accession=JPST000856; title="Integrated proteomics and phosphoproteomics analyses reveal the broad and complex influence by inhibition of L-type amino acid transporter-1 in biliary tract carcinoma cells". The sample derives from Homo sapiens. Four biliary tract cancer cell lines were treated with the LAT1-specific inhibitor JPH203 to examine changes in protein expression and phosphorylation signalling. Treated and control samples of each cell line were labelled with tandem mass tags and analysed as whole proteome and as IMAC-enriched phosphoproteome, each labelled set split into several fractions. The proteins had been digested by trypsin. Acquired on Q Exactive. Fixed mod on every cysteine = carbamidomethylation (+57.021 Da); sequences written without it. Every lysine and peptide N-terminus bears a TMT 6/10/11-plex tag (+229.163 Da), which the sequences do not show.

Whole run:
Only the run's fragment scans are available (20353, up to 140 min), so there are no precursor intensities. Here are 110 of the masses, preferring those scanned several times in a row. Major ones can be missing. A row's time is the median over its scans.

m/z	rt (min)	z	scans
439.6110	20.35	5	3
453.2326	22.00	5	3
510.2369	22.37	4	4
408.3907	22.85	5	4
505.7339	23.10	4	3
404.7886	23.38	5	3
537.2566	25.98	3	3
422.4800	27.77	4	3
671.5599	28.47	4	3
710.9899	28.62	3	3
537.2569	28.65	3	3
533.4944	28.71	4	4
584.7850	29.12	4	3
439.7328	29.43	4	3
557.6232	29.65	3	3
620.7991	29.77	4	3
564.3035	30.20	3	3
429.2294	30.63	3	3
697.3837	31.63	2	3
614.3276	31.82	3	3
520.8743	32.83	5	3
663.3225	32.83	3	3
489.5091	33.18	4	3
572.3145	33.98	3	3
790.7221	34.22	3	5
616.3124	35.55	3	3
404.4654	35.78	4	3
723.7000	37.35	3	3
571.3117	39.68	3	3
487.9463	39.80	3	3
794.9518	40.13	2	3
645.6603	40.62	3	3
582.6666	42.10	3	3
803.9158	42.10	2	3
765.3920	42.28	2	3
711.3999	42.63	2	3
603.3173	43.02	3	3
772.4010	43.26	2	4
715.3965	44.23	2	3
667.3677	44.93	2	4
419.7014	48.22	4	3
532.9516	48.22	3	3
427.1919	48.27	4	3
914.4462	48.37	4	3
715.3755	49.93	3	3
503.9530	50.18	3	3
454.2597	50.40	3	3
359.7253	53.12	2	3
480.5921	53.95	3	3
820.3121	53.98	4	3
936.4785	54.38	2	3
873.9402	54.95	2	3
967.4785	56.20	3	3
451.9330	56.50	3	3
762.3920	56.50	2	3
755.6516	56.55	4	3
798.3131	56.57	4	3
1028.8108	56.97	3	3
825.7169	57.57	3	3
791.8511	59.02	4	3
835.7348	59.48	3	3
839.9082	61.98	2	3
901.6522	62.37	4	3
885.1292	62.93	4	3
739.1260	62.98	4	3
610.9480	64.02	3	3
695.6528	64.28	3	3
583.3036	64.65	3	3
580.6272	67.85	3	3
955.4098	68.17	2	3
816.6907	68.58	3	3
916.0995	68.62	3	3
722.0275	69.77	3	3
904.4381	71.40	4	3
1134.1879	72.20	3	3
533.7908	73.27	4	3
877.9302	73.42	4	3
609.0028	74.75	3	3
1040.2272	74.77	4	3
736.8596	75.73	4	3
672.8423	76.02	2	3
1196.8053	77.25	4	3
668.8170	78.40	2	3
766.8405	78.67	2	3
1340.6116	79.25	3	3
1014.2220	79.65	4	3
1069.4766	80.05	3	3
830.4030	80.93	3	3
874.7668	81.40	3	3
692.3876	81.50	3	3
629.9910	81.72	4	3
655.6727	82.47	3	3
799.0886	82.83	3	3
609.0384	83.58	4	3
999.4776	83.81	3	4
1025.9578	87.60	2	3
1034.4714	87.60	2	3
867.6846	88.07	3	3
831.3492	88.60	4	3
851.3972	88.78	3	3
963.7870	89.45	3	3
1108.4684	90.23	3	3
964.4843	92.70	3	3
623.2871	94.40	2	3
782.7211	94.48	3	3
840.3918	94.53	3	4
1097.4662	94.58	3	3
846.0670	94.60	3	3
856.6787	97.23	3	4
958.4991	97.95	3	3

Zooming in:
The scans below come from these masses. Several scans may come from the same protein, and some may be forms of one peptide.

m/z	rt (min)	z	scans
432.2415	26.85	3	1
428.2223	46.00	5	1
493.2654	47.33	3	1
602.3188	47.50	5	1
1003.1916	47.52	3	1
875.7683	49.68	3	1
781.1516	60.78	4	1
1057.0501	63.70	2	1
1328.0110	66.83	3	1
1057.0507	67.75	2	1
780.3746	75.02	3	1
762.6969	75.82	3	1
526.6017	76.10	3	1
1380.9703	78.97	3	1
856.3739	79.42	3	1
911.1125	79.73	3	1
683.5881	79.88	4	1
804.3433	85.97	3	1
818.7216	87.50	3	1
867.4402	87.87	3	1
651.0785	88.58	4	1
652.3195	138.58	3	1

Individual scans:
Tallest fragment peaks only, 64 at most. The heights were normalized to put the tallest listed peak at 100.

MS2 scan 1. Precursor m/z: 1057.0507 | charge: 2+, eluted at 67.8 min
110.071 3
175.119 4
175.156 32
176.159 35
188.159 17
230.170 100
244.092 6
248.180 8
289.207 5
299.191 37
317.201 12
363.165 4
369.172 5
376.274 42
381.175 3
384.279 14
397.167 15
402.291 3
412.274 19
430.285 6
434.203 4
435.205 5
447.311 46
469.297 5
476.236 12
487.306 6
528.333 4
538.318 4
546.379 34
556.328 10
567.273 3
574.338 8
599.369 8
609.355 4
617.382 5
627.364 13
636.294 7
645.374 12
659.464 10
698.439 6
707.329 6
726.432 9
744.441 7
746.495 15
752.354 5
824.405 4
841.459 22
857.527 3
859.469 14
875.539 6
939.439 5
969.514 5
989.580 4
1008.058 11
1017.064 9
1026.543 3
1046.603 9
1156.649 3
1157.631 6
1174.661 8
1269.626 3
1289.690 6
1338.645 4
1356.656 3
Best candidate: S(ph)IGSAVDQGNESIVAK
ID confidence: high, 99%
Not ruled out: -
Protein: Rac GTPase-activating protein 1 (RACGAP1, Q9H0H5)
Fragment ions: y1 = 376.27; y2 = 447.31; y3 = 546.38; y4 = 659.46; y5 = 746.50; y6 = 875.54; y7 = 989.58; y8 = 1046.60; y9 = 1174.66; y10 = 1289.69; b1 = 397.17; b3 = 567.27; b6 = 824.41; b7 = 939.44; y2-NH3 = 430.29; y6-H2O = 857.53; y9-H2O = 1156.65; y9-NH3 = 1157.63; b2-H3PO4 = 412.27; b3-H3PO4 = 469.30; b4-H3PO4 = 556.33; b4-H2O = 636.29; b5-H3PO4 = 627.36; b5-H2O = 707.33; b6-H3PO4 = 726.43; b7-H3PO4 = 841.46; b8-H3PO4 = 969.51; b9-H3PO4 = 1026.54; b11-H3PO4 = 1269.63; b12-H3PO4 = 1356.66; a1 = 369.17; precursor-H3PO4 2+ = 1008.06; DQ internal = 244.09; intact tag = 230.17

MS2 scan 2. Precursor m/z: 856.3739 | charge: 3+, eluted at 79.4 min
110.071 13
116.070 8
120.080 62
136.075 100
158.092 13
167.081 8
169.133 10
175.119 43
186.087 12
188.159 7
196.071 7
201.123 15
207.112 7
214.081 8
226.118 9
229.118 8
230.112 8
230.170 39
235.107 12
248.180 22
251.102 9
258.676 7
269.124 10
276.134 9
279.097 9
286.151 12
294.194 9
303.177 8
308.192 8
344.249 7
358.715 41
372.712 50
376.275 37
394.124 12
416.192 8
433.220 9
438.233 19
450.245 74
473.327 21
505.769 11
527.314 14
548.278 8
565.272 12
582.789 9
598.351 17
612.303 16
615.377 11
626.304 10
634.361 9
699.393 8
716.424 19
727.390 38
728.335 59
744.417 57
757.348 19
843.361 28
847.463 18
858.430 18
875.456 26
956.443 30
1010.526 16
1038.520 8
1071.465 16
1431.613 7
Best candidate: RSAAEMYGS(ph)SFDLDYDFQR
ID confidence: medium, 75%
Not ruled out: RSAAEMYGSS(ph)FDLDYDFQR [very low, 20%]
Protein: a variant or close relative of Heterogeneous nuclear ribonucleoproteins C1/C2 (HNRNPC, P07910)
Fragment ions under the best match: y1 = 175.12; y2 = 303.18; y3 = 450.25; y4 = 565.27; y5 = 728.34; y6 = 843.36; y7 = 956.44; y8 = 1071.47; b4 = 615.38; b4 2+ = 308.19; b5 = 744.42; b5 2+ = 372.71; b6 = 875.46; b6 2+ = 438.23; b7 = 1038.52; b8 2+ = 548.28; y1-NH3 = 158.09; y2-NH3 = 286.15; y3-NH3 = 433.22; y12-H3PO4 = 1431.61; b3-NH3 = 527.31; b4-NH3 = 598.35; b5-NH3 = 727.39; b6-NH3 = 858.43; b9-H3PO4 2+ = 582.79; b10-H3PO4 2+ = 626.30; b12-H3PO4 2+ = 757.35; a5 = 716.42; a6 = 847.46; a7 = 1010.53; DL-CO internal = 201.12; SF-CO internal = 207.11; DL internal = 229.12; SAA internal = 230.11; SF internal = 235.11; DY-CO internal = 251.10; FQ internal = 276.13; DY internal = 279.10; DYD internal = 394.12; imm(F) = 120.08; imm(Y) = 136.08; intact tag = 230.17

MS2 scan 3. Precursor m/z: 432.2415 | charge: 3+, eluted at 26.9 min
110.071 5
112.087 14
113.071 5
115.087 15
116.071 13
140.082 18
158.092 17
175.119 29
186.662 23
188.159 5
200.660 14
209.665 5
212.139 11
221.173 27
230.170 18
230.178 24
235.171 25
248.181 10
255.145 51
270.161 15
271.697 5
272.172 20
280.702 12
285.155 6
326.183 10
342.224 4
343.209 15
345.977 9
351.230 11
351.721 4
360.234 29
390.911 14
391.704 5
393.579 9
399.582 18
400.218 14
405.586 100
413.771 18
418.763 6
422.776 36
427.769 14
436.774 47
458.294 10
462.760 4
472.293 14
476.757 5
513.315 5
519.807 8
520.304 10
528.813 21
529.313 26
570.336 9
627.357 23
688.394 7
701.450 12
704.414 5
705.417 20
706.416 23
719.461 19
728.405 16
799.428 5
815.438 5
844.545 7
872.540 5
Best candidate: no peptide assigned

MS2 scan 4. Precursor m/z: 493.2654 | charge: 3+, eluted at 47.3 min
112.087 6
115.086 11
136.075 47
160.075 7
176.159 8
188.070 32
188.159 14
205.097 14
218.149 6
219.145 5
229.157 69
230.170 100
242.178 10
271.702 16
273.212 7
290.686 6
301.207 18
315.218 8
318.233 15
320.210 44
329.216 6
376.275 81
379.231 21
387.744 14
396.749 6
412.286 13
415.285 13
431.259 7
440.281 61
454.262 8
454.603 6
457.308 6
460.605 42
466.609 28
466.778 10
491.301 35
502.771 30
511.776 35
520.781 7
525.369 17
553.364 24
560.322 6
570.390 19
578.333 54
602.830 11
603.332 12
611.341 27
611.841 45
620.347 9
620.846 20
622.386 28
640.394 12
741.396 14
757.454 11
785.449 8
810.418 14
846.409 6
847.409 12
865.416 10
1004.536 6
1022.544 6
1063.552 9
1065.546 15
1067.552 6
Best candidate: ARLS(ph)YSDK
ID confidence: high, 99%
Not ruled out: -
Protein: Protein kinase C delta type (PRKCD, Q05655)
Fragment ions: y1 = 376.28; y2 = 491.30; y3 = 578.33; y4 = 741.40; b1 = 301.21; b2 = 457.31; b2 2+ = 229.16; b3 = 570.39; y3-H2O = 560.32; y5-H3PO4 = 810.42; b2-NH3 = 440.28; b3-NH3 = 553.36; b4-H3PO4 2+ = 320.21; b7-H3PO4 = 1004.54; b7-H3PO4 2+ = 502.77; a1 = 273.21; precursor-H3PO4 3+ = 460.61; imm(R-NH3) = 112.09; imm(Y) = 136.08; intact tag = 230.17

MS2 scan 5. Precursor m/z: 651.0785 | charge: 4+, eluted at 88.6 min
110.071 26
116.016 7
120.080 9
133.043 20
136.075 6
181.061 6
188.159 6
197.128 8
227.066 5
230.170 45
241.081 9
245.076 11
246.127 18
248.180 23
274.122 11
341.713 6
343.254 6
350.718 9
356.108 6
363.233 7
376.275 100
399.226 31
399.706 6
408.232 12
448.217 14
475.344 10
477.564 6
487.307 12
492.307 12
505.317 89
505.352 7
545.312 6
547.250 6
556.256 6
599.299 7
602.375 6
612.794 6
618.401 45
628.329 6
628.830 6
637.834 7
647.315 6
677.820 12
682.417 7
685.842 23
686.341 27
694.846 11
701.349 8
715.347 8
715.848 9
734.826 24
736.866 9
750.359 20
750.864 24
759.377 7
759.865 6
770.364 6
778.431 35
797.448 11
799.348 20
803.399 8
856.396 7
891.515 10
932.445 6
Best candidate: LNRSN(deam)S(ph)ELEDEILCLEK
ID confidence: fairly high, 85%
Not ruled out: -
Protein: Melanoma inhibitory activity protein 2 (MIA2, Q96PC5) (or a close relative)
Fragment ions: y1 = 376.28; y2 = 505.32; y3 = 618.40; y4 = 778.43; y5 = 891.52; b1 = 343.25; b4 2+ = 350.72; b5 2+ = 408.23; b7 2+ = 556.26; b8 2+ = 612.79; b10 2+ = 734.83; b11 2+ = 799.35; y2-H2O = 487.31; b4-H2O = 682.42; b4-H2O 2+ = 341.71; b5-H2O = 797.45; b5-H2O 2+ = 399.23; b7-H2O 2+ = 547.25; b9-H3PO4 2+ = 628.33; b10-H3PO4 2+ = 685.84; b11-H3PO4 2+ = 750.36; ED-H2O internal = 227.07; ED internal = 245.08; LC-CO internal = 246.13; LC internal = 274.12; imm(C(cam)) = 133.04; intact tag = 230.17; b9-H3PO4 2+ isotope = 628.83; b10-H3PO4 2+ isotope = 686.34; b11-H3PO4 2+ isotope = 750.86

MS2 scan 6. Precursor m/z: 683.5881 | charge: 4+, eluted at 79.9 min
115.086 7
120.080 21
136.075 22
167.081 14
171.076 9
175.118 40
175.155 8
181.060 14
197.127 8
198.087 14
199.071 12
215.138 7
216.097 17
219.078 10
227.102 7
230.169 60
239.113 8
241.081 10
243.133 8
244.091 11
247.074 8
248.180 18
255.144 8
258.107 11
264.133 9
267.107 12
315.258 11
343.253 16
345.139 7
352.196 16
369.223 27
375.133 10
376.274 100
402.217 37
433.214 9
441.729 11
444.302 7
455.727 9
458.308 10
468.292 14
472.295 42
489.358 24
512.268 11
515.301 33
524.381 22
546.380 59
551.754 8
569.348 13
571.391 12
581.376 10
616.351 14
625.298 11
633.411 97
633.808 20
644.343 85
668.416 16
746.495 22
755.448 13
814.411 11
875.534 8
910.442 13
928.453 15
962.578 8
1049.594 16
Best candidate: GDLETS(ph)NLQDMQSQEISGLK
ID confidence: low, 50%
Not ruled out: GDLET(ph)SNLQDMQSQEISGLK [low, 45%]
Protein: Centromere protein F (CENPF, P49454)
Fragment ions under the best match: y1 = 376.27; y2 = 489.36; y3 = 546.38; y4 = 633.41; y5 = 746.50; y6 = 875.53; b2 = 402.22; b3 = 515.30; b4 = 644.34; b6-H3PO4 = 814.41; b7-H3PO4 = 928.45; a4 = 616.35; SQE internal = 345.14; QDM internal = 375.13; intact tag = 230.17

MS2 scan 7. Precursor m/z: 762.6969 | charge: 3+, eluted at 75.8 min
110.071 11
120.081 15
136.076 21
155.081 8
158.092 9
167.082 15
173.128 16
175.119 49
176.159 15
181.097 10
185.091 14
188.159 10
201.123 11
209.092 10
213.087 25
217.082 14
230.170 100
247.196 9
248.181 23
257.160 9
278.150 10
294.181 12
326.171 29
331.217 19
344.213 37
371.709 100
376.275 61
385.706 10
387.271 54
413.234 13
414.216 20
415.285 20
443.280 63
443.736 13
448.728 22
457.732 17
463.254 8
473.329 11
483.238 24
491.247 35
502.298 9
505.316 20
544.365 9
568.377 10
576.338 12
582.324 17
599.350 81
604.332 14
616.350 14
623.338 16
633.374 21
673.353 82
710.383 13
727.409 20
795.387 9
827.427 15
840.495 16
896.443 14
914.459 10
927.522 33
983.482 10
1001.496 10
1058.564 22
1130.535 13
Best candidate: TCLS(ph)PGSSEMSLQPDLVR
ID confidence: high, 99%
Not ruled out: -
Protein: Ankyrin repeat domain-containing protein 12 (ANKRD12, Q6UB98)
Fragment ions: y1 = 175.12; y3 = 387.27; y4 = 502.30; y5 = 599.35; y6 = 727.41; y7 = 840.50; y8 = 927.52; y9 = 1058.56; b1 = 331.22; b2 = 491.25; b3 = 604.33; y1-NH3 = 158.09; y2-NH3 = 257.16; y5-NH3 = 582.32; y6-NH3 = 710.38; b4-H3PO4 = 673.35; b6-H3PO4 = 827.43; b7-H3PO4 = 914.46; b8-H3PO4 = 1001.50; b9-H3PO4 = 1130.54; a2 = 463.25; a3 = 576.34; PDL internal = 326.17; intact tag = 230.17

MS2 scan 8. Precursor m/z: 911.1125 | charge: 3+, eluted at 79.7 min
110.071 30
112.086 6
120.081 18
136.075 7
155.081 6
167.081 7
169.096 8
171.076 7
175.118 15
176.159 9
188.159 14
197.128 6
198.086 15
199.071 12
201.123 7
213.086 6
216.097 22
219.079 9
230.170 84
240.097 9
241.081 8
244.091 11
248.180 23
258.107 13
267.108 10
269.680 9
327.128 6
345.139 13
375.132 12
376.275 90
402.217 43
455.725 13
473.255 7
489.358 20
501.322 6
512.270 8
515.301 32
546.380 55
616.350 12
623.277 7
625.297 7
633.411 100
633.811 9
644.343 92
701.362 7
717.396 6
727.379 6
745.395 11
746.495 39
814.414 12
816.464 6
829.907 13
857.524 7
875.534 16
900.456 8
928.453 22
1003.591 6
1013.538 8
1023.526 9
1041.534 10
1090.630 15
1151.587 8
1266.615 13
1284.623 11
Best candidate: GDLETS(ph)NLQDMQSQEISGLK
ID confidence: fairly high, 95%
Not ruled out: -
Protein: Centromere protein F (CENPF, P49454)
Fragment ions: y1 = 376.28; y2 = 489.36; y3 = 546.38; y4 = 633.41; y5 = 746.50; y6 = 875.53; y7 = 1003.59; y8 = 1090.63; b2 = 402.22; b3 = 515.30; b4 = 644.34; b5 = 745.40; y6-H2O = 857.52; b5-H2O = 727.38; b6-H3PO4 = 814.41; b7-H3PO4 = 928.45; b8-H3PO4 = 1041.53; b10-H3PO4 = 1284.62; a4 = 616.35; a5 = 717.40; QS-H2O internal = 198.09; IS internal = 201.12; QS internal = 216.10; QE-H2O internal = 240.10; QD internal = 244.09; QE internal = 258.11; SQE-H2O internal = 327.13; SQE internal = 345.14; QDM internal = 375.13; intact tag = 230.17

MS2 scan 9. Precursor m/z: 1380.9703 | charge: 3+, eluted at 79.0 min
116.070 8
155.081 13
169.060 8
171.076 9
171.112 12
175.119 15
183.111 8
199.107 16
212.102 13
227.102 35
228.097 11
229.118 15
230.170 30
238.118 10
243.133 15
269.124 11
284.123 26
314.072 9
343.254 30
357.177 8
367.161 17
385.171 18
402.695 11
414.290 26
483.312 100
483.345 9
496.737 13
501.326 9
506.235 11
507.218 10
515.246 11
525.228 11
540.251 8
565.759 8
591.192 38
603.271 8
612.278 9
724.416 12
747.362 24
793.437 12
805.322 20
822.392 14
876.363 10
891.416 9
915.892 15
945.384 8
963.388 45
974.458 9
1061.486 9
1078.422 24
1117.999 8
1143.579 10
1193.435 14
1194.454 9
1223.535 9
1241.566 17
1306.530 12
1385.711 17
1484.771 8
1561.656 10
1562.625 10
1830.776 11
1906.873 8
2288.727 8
Best candidate: unidentified

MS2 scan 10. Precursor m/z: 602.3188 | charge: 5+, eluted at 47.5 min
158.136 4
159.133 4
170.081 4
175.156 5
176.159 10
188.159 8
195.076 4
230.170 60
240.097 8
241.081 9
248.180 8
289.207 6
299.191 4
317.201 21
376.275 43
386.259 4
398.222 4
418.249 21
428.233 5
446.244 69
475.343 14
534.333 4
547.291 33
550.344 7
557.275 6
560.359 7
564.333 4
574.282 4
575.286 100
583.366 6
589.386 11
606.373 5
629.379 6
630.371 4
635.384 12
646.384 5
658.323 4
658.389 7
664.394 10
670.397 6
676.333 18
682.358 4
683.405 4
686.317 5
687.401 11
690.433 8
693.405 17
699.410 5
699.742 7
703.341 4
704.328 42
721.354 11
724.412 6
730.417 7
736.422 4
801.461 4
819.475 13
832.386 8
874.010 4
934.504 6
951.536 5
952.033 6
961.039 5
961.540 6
Best candidate: SEEEQS(ph)SSSVKKDETNVK
ID confidence: very low, 30%
Not ruled out: SEEEQSS(ph)SSVKKDETNVK [very low, 25%]; SEEEQSSSS(ph)VKKDETNVK [very low, 20%]; SEEEQSSS(ph)SVKKDETNVK [very low, 20%]
Protein: Heterogeneous nuclear ribonucleoproteins C1/C2 (HNRNPC, P07910)
Fragment ions under the best match: y1 = 376.28; y2 = 475.34; y3 = 589.39; y4 = 690.43; y5 = 819.48; y6 = 934.50; y7 2+ = 646.38; y8 3+ = 550.34; y9 3+ = 583.37; y12 3+ = 670.40; b1 = 317.20; b2 = 446.24; b3 = 575.29; b4 = 704.33; b5 = 832.39; y5-H2O = 801.46; b2-H2O = 428.23; b3-H2O = 557.28; b4-H2O = 686.32; a1 = 289.21; a2 = 418.25; a3 = 547.29; a4 = 676.33; intact tag = 230.17

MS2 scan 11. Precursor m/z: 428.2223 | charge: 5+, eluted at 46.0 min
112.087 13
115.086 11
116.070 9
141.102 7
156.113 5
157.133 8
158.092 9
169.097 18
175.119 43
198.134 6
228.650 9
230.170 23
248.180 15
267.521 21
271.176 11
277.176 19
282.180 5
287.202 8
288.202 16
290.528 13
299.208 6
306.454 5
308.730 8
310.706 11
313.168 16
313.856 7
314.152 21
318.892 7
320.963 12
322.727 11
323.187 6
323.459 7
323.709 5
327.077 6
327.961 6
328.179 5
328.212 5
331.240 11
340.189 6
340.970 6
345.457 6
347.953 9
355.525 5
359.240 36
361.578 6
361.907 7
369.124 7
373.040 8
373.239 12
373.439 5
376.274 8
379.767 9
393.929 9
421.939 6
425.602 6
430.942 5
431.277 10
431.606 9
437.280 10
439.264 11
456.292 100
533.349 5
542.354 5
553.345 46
Best candidate: M(ox)YSY(ph)PARVPPPPPIAR
ID confidence: low, 45%
Not ruled out: M(ox)Y(ph)SYPARVPPPPPIAR [very low, 25%]; M(ox)YS(ph)YPARVPPPPPIAR [very low, 20%]
Protein: Heterogeneous nuclear ribonucleoproteins C1/C2 (HNRNPC, P07910)
Fragment ions under the best match: y1 = 175.12; y3 = 359.24; y4 = 456.29; y4 2+ = 228.65; y5 = 553.35; y5 2+ = 277.18; y1-NH3 = 158.09; y4-NH3 = 439.26; PIA internal = 282.18; imm(R-NH3) = 112.09; intact tag = 230.17

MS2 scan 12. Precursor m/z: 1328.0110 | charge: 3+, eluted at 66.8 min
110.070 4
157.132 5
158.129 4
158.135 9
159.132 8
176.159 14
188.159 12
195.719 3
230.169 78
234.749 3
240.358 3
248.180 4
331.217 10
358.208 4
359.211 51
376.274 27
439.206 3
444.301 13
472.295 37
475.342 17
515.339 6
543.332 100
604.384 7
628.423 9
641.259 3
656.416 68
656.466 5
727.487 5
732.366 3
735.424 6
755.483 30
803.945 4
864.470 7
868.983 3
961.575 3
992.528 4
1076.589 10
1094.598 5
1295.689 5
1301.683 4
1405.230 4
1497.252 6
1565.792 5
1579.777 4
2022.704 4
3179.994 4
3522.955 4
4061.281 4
Best candidate: EIAIVHS(ph)DAEKEQEEEEQKQEMEVK
ID confidence: high, 99%
Not ruled out: -
Protein: Pinin (PNN, Q9H307)
Fragment ions: y1 = 376.27; y2 = 475.34; y3 = 604.38; y4 = 735.42; y5 = 864.47; y6 = 992.53; y9 2+ = 803.95; b1 = 359.21; b2 = 472.30; b3 = 543.33; b4 = 656.42; b5 = 755.48; y15-H2O 2+ = 1295.69; b8-H3PO4 = 1076.59; a1 = 331.22; a2 = 444.30; a3 = 515.34; a4 = 628.42; a5 = 727.49; imm(H) = 110.07; intact tag = 230.17

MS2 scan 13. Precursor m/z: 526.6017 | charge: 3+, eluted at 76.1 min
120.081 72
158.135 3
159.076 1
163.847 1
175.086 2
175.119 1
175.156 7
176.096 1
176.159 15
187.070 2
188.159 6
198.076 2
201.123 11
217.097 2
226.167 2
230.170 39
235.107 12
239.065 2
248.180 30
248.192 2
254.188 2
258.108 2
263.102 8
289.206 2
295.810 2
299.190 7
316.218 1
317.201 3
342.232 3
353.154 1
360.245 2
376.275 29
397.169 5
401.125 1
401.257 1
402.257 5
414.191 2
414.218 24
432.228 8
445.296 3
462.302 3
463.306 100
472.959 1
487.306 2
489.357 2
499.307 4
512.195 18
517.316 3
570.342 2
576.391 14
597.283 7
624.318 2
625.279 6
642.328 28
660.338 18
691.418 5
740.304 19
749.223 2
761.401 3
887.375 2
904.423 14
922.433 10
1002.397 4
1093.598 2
Best candidate: S(ph)DLDFDISK
ID confidence: high, 99%
Not ruled out: -
Protein: U3 small nucleolar ribonucleoprotein protein MPP10 (MPHOSPH10, O00566)
Fragment ions: y1 = 376.28; y2 = 463.31; y3 = 576.39; y4 = 691.42; b1 = 397.17; b2 = 512.20; b3 = 625.28; b4 = 740.30; b5 = 887.38; b6 = 1002.40; y2-H2O = 445.30; b2-H3PO4 = 414.22; b4-H3PO4 = 642.33; b6-H3PO4 = 904.42; a3 = 597.28; IS internal = 201.12; DF-CO internal = 235.11; DF internal = 263.10; imm(F) = 120.08; intact tag = 230.17

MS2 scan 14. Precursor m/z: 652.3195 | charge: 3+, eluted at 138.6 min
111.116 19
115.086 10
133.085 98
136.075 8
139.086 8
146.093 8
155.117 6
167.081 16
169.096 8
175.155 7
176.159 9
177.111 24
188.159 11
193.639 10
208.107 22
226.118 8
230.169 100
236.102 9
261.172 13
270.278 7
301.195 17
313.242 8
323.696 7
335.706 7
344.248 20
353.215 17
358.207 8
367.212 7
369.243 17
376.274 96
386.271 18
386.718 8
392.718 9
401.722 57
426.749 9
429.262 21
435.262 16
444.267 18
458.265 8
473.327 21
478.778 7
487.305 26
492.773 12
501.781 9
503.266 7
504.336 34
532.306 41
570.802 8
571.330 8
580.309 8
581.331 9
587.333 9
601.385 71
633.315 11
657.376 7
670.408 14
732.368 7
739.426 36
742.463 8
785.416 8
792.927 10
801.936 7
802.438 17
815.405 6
Best candidate: RYPSS(ph)ISSS(ph)PQK
ID confidence: medium, 65%
Not ruled out: RYPS(ph)SISSS(ph)PQK [very low, 25%]
Protein: Ubiquitin-associated protein 2-like (UBAP2L, Q14157)
Fragment ions under the best match: y1 = 376.27; y2 = 504.34; y3 = 601.39; y3 2+ = 301.20; b1 = 386.27; b1 2+ = 193.64; b3 2+ = 323.70; b4 2+ = 367.21; y2-NH3 = 487.31; y4-H3PO4 = 670.41; y4-H3PO4 2+ = 335.71; b2-NH3 = 532.31; b4-H2O 2+ = 358.21; b5-H3PO4 = 802.44; b5-H3PO4 2+ = 401.72; b6-H3PO4 2+ = 458.27; b7-H3PO4 2+ = 501.78; imm(Y) = 136.08; intact tag = 230.17

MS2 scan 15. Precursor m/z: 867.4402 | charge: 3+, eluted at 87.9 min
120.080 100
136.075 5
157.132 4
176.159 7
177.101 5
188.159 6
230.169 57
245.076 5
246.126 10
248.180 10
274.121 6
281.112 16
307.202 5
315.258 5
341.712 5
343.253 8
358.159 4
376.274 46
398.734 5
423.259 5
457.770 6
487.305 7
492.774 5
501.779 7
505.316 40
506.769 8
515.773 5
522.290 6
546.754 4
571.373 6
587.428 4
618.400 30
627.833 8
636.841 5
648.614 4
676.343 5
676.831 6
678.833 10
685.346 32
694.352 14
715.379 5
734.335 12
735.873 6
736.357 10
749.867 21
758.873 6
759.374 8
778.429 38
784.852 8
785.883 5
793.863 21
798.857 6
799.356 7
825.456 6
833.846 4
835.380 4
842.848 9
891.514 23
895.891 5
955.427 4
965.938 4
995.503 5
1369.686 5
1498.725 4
Compared with scan 5, this peptide measures about 0.99 Da lighter. Shared peaks include that scan's b1, y1, y2, y3, y4 and y5. Shifted by that mass, divided by the ion's charge: scan 5's b10 2+ to 734.34, b11 2+ to 798.86.
Best candidate: LNRS(ph)NSELEDEILCLEK
ID confidence: high, 98%
Not ruled out: -
Protein: Melanoma inhibitory activity protein 2 (MIA2, Q96PC5) (or a close relative)
Fragment ions: y1 = 376.27; y2 = 505.32; y3 = 618.40; y4 = 778.43; y5 = 891.51; b1 = 343.25; b3 2+ = 307.20; b10 2+ = 734.34; b11 2+ = 798.86; y2-H2O = 487.31; b4-H3PO4 2+ = 341.71; b5-H3PO4 2+ = 398.73; b7-H3PO4 2+ = 506.77; b7-H2O 2+ = 546.75; b9-H3PO4 2+ = 627.83; b10-H3PO4 = 1369.69; b10-H3PO4 2+ = 685.35; b11-H3PO4 = 1498.73; b11-H3PO4 2+ = 749.87; a1 = 315.26; ED internal = 245.08; LC-CO internal = 246.13; LC internal = 274.12; LED internal = 358.16; intact tag = 230.17; b11 2+ isotope = 799.36

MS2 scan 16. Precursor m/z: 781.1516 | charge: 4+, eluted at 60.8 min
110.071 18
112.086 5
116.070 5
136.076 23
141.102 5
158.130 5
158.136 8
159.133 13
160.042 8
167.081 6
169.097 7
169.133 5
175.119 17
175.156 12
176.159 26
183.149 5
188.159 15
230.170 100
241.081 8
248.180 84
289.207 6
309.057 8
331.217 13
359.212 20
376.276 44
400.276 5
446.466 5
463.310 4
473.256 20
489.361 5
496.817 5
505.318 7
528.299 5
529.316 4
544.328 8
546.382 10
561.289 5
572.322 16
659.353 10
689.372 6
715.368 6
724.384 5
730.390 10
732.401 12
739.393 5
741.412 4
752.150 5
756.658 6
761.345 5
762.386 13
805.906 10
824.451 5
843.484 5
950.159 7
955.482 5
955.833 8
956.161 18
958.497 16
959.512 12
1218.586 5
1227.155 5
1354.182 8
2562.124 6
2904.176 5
Best candidate: ENVSALDMEKES(ph)EEKEEK picked at isotope +1
ID confidence: high, 99%
Not ruled out: -
Protein: Pinin (PNN, Q9H307)
Fragment ions: y1 = 376.28; y2 = 505.32; b1 = 359.21; b2 = 473.26; b3 = 572.32; b4 = 659.35; b5 = 730.39; b6 = 843.48; b7 = 958.50; b9 = 1218.59; y8-H3PO4 2+ = 724.38; a3 = 544.33; intact tag = 230.17

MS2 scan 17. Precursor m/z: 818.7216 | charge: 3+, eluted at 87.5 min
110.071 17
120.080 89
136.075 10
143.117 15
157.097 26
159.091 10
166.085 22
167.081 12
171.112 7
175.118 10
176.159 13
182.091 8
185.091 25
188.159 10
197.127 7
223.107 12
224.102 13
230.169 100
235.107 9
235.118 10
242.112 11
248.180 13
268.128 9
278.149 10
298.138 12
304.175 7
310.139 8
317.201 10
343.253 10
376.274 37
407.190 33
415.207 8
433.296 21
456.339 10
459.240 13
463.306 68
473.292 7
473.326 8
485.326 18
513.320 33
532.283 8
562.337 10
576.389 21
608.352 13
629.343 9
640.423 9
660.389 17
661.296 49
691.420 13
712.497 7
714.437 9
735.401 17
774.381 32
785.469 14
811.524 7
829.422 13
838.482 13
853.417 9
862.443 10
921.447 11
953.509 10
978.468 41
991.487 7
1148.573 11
Relative to scan 13, this peptide measures about 876.36 Da heavier. The peaks in common include that scan's y1, y2, y3 and y4.
Best candidate: SPVFSDEDS(ph)DLDFDISK
ID confidence: fairly high, 90%
Not ruled out: -
Protein: U3 small nucleolar ribonucleoprotein protein MPP10 (MPHOSPH10, O00566)
Fragment ions: y1 = 376.27; y2 = 463.31; y3 = 576.39; y4 = 691.42; y5 = 838.48; y6 = 953.51; b1 = 317.20; b3 = 513.32; b4 = 660.39; b6 = 862.44; b7 = 991.49; a3 = 485.33; imm(F) = 120.08; intact tag = 230.17

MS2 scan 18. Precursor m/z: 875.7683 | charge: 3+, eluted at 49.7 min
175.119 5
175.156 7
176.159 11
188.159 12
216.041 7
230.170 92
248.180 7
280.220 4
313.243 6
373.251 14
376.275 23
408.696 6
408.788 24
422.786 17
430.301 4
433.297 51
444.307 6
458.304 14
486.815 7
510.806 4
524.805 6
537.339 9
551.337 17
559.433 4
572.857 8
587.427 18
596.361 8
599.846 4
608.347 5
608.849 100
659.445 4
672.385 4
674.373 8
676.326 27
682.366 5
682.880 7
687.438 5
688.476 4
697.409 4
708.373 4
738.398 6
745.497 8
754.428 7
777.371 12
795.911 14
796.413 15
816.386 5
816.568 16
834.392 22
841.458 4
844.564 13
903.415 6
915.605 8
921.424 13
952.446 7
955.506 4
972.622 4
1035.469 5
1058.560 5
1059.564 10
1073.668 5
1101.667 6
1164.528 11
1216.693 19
Best candidate: KTGVAGEDMQDNSGTY(ph)GK
ID confidence: high, 99%
Not ruled out: -
Protein: Protein kinase C delta type (PRKCD, Q05655)
Fragment ions: y1 = 376.28; y2 = 433.30; y3 = 676.33; y4 = 777.37; y5 = 834.39; y6 = 921.42; y7 = 1035.47; b1 = 587.43; b2 = 688.48; b3 = 745.50; b3 2+ = 373.25; b4 = 844.56; b4 2+ = 422.79; b5 = 915.61; b5 2+ = 458.30; b6 = 972.62; b6 2+ = 486.82; b7 = 1101.67; b7 2+ = 551.34; b8 = 1216.69; b8 2+ = 608.85; b9 2+ = 674.37; b10 2+ = 738.40; b11 2+ = 795.91; y5-H2O = 816.39; y5-H2O 2+ = 408.70; y6-H2O = 903.42; b8-H2O 2+ = 599.85; a1 = 559.43; a4 = 816.57; a7 = 1073.67; imm(Y(ph)) = 216.04; intact tag = 230.17; b11 2+ isotope = 796.41

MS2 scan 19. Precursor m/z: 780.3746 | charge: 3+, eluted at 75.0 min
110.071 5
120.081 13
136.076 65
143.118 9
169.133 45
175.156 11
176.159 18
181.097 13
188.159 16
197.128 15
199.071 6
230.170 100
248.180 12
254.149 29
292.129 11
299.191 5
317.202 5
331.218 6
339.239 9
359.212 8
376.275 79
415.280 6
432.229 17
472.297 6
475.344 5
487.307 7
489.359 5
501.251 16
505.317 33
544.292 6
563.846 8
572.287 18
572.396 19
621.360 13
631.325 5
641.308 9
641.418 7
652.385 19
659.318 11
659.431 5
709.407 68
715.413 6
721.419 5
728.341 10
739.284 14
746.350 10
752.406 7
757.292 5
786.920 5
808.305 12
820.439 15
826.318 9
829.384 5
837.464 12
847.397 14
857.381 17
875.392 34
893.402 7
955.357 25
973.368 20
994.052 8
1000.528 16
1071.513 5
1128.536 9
Best candidate: SDS(ph)ASSEPVGIYQGFEK
ID confidence: fairly high, 90%
Not ruled out: -
Protein: Protein kinase C delta type (PRKCD, Q05655)
Fragment ions: y1 = 376.28; y2 = 505.32; y3 = 652.39; y4 = 709.41; y5 = 837.46; y6 = 1000.53; b1 = 317.20; b2 = 432.23; b5 = 757.29; b7 = 973.37; y2-H2O = 487.31; y5-NH3 = 820.44; b3-H3PO4 = 501.25; b4-H3PO4 = 572.29; b5-H3PO4 = 659.32; b5-H2O = 739.28; b6-H3PO4 = 746.35; b6-H2O = 826.32; b7-H3PO4 = 875.39; b7-H2O = 955.36; b9-H3PO4 = 1071.51; b10-H3PO4 = 1128.54; PV-CO internal = 169.13; PV internal = 197.13; PVG internal = 254.15; YQ internal = 292.13; imm(F) = 120.08; imm(Y) = 136.08; intact tag = 230.17

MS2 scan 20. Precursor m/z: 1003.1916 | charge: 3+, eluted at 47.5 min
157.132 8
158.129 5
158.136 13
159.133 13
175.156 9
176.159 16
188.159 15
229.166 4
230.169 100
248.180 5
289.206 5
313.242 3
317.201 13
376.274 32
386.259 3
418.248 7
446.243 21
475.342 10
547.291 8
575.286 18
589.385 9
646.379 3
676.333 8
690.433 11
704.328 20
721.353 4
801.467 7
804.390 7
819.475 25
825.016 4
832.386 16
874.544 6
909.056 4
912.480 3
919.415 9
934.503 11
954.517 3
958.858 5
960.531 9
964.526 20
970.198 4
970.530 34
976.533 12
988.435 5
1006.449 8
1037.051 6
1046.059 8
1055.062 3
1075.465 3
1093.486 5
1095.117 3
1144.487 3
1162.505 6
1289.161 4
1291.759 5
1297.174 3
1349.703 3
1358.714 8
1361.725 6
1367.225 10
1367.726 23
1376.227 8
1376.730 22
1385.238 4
Best candidate: SEEEQSSSS(ph)VKKDETNVK
ID confidence: fairly high, 95%
Not ruled out: -
Protein: Heterogeneous nuclear ribonucleoproteins C1/C2 (HNRNPC, P07910)
Fragment ions: y1 = 376.27; y2 = 475.34; y3 = 589.39; y4 = 690.43; y5 = 819.48; y6 = 934.50; y7 = 1291.76; y7 2+ = 646.38; y8 2+ = 825.02; y9 2+ = 874.54; b1 = 317.20; b2 = 446.24; b3 = 575.29; b4 = 704.33; b5 = 832.39; b6 = 919.42; b7 = 1006.45; b8 = 1093.49; y5-H2O = 801.47; y10-H3PO4 2+ = 909.06; b7-H2O = 988.44; b8-H2O = 1075.47; b9-H3PO4 = 1162.51; b13-H3PO4 2+ = 1046.06; a1 = 289.21; a2 = 418.25; a3 = 547.29; a4 = 676.33; a5 = 804.39; precursor-H3PO4 3+ = 970.53; intact tag = 230.17

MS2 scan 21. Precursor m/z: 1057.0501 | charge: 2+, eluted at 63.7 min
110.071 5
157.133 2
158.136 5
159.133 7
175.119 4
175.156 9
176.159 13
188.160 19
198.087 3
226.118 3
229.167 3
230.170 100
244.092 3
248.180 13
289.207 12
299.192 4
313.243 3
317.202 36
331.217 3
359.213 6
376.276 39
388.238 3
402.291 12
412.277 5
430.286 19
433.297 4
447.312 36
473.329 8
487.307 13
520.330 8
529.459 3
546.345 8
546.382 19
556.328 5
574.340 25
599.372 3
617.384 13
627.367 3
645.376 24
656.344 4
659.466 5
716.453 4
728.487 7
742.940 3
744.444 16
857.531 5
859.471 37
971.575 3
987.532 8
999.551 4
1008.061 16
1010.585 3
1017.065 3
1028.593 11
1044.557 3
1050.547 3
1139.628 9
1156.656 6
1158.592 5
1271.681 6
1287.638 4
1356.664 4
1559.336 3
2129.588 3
The same precursor as scan 1, but 4 min earlier. A modification may sit on another residue here, which would move the fragments between the two sites. Shared peaks include scan 1's y1, y2, y3 and y4.
Best candidate: SIGSAVDQGNES(ph)IVAK
ID confidence: high, 99%
Not ruled out: -
Protein: Rac GTPase-activating protein 1 (RACGAP1, Q9H0H5)
Fragment ions: y1 = 376.28; y2 = 447.31; y3 = 546.38; y4 = 659.47; b1 = 317.20; b2 = 430.29; b3 = 487.31; b4 = 574.34; b5 = 645.38; b6 = 744.44; b7 = 859.47; b8 = 987.53; b9 = 1044.56; b10 = 1158.59; b11 = 1287.64; y5-H3PO4 = 728.49; y6-H3PO4 = 857.53; y7-H3PO4 = 971.58; y8-H3PO4 = 1028.59; y9-H3PO4 = 1156.66; y10-H3PO4 = 1271.68; b2-H2O = 412.28; b4-H2O = 556.33; b5-H2O = 627.37; b12-H3PO4 = 1356.66; a1 = 289.21; a2 = 402.29; a4 = 546.35; a5 = 617.38; a6 = 716.45; precursor-H3PO4 2+ = 1008.06; DQ internal = 244.09; intact tag = 230.17

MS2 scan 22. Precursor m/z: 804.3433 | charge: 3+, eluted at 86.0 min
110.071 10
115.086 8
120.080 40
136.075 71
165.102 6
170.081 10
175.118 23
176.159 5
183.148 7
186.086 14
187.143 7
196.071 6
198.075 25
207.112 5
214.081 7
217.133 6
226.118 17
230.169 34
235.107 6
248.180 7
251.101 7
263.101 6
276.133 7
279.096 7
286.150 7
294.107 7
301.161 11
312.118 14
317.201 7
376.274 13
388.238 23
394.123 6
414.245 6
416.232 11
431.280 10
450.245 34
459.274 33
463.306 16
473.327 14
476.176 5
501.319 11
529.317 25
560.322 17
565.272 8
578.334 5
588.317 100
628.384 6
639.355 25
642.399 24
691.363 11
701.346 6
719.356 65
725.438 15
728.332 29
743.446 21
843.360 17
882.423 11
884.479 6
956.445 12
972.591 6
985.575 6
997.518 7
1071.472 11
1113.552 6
Best candidate: SAAEMYGS(ph)SFDLDYDFQR
ID confidence: low, 60%
Not ruled out: SAAEMYGSS(ph)FDLDYDFQR [very low, 35%]
Protein: a variant or close relative of Heterogeneous nuclear ribonucleoproteins C1/C2 (HNRNPC, P07910)
Fragment ions under the best match: y1 = 175.12; y3 = 450.25; y4 = 565.27; y5 = 728.33; y6 = 843.36; y7 = 956.45; y8 = 1071.47; b1 = 317.20; b2 = 388.24; b3 = 459.27; b4 = 588.32; b5 = 719.36; b6 = 882.42; y2-NH3 = 286.15; b5-H2O = 701.35; a3 = 431.28; a4 = 560.32; a5 = 691.36; SF-CO internal = 207.11; SF internal = 235.11; DY-CO internal = 251.10; FD internal = 263.10; FQ internal = 276.13; DY internal = 279.10; DYD internal = 394.12; imm(F) = 120.08; imm(Y) = 136.08; intact tag = 230.17

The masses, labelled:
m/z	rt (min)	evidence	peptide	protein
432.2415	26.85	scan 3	unassigned	-
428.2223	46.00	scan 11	M(ox)YSY(ph)PARVPPPPPIAR (site uncertain)	HNRNPC
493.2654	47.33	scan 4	ARLS(ph)YSDK	PRKCD
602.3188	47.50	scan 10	SEEEQS(ph)SSSVKKDETNVK (site uncertain)	HNRNPC
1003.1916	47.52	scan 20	SEEEQSSSS(ph)VKKDETNVK	HNRNPC
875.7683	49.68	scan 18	KTGVAGEDMQDNSGTY(ph)GK	PRKCD
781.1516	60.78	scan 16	ENVSALDMEKES(ph)EEKEEK picked at isotope +1	PNN
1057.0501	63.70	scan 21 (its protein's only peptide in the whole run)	SIGSAVDQGNES(ph)IVAK	RACGAP1 (rests on one peptide)
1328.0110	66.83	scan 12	EIAIVHS(ph)DAEKEQEEEEQKQEMEVK	PNN
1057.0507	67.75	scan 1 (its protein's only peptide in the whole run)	S(ph)IGSAVDQGNESIVAK	RACGAP1 (rests on one peptide)
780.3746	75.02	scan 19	SDS(ph)ASSEPVGIYQGFEK	PRKCD
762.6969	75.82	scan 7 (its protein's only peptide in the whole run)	TCLS(ph)PGSSEMSLQPDLVR	ANKRD12 (rests on one peptide)
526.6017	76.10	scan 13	S(ph)DLDFDISK	MPHOSPH10
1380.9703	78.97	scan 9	unassigned	-
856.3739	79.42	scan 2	RSAAEMYGS(ph)SFDLDYDFQR (site uncertain)	a variant or close relative of HNRNPC
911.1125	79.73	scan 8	GDLETS(ph)NLQDMQSQEISGLK	CENPF
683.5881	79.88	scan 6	GDLETS(ph)NLQDMQSQEISGLK (site uncertain)	CENPF
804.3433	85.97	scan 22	SAAEMYGS(ph)SFDLDYDFQR (site uncertain)	a variant or close relative of HNRNPC
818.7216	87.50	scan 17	SPVFSDEDS(ph)DLDFDISK	MPHOSPH10
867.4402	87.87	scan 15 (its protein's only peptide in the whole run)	LNRS(ph)NSELEDEILCLEK	MIA2 (or a close relative) (rests on one peptide)
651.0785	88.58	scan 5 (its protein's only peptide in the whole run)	LNRSN(deam)S(ph)ELEDEILCLEK	MIA2 (or a close relative) (rests on one peptide)
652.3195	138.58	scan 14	RYPSS(ph)ISSS(ph)PQK (site uncertain)	UBAP2L

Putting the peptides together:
- Scans 2, 10, 11, 20 and 22: 4 peptides of Heterogeneous nuclear ribonucleoproteins C1/C2 (HNRNPC, P07910) or of its close relatives.
- Scans 4, 18 and 19: 3 peptides of Protein kinase C delta type (PRKCD, Q05655). These scans cover residues 302-336 and 642-649 of its 676 residues.
- Scans 12 and 16: 2 peptides of Pinin (PNN, Q9H307). These scans cover residues 341-365 and 447-464 of its 717 residues.
- Scans 13 and 17: 2 peptides of U3 small nucleolar ribonucleoprotein protein MPP10 (MPHOSPH10, O00566). These scans cover residues 163-179 of its 681 residues.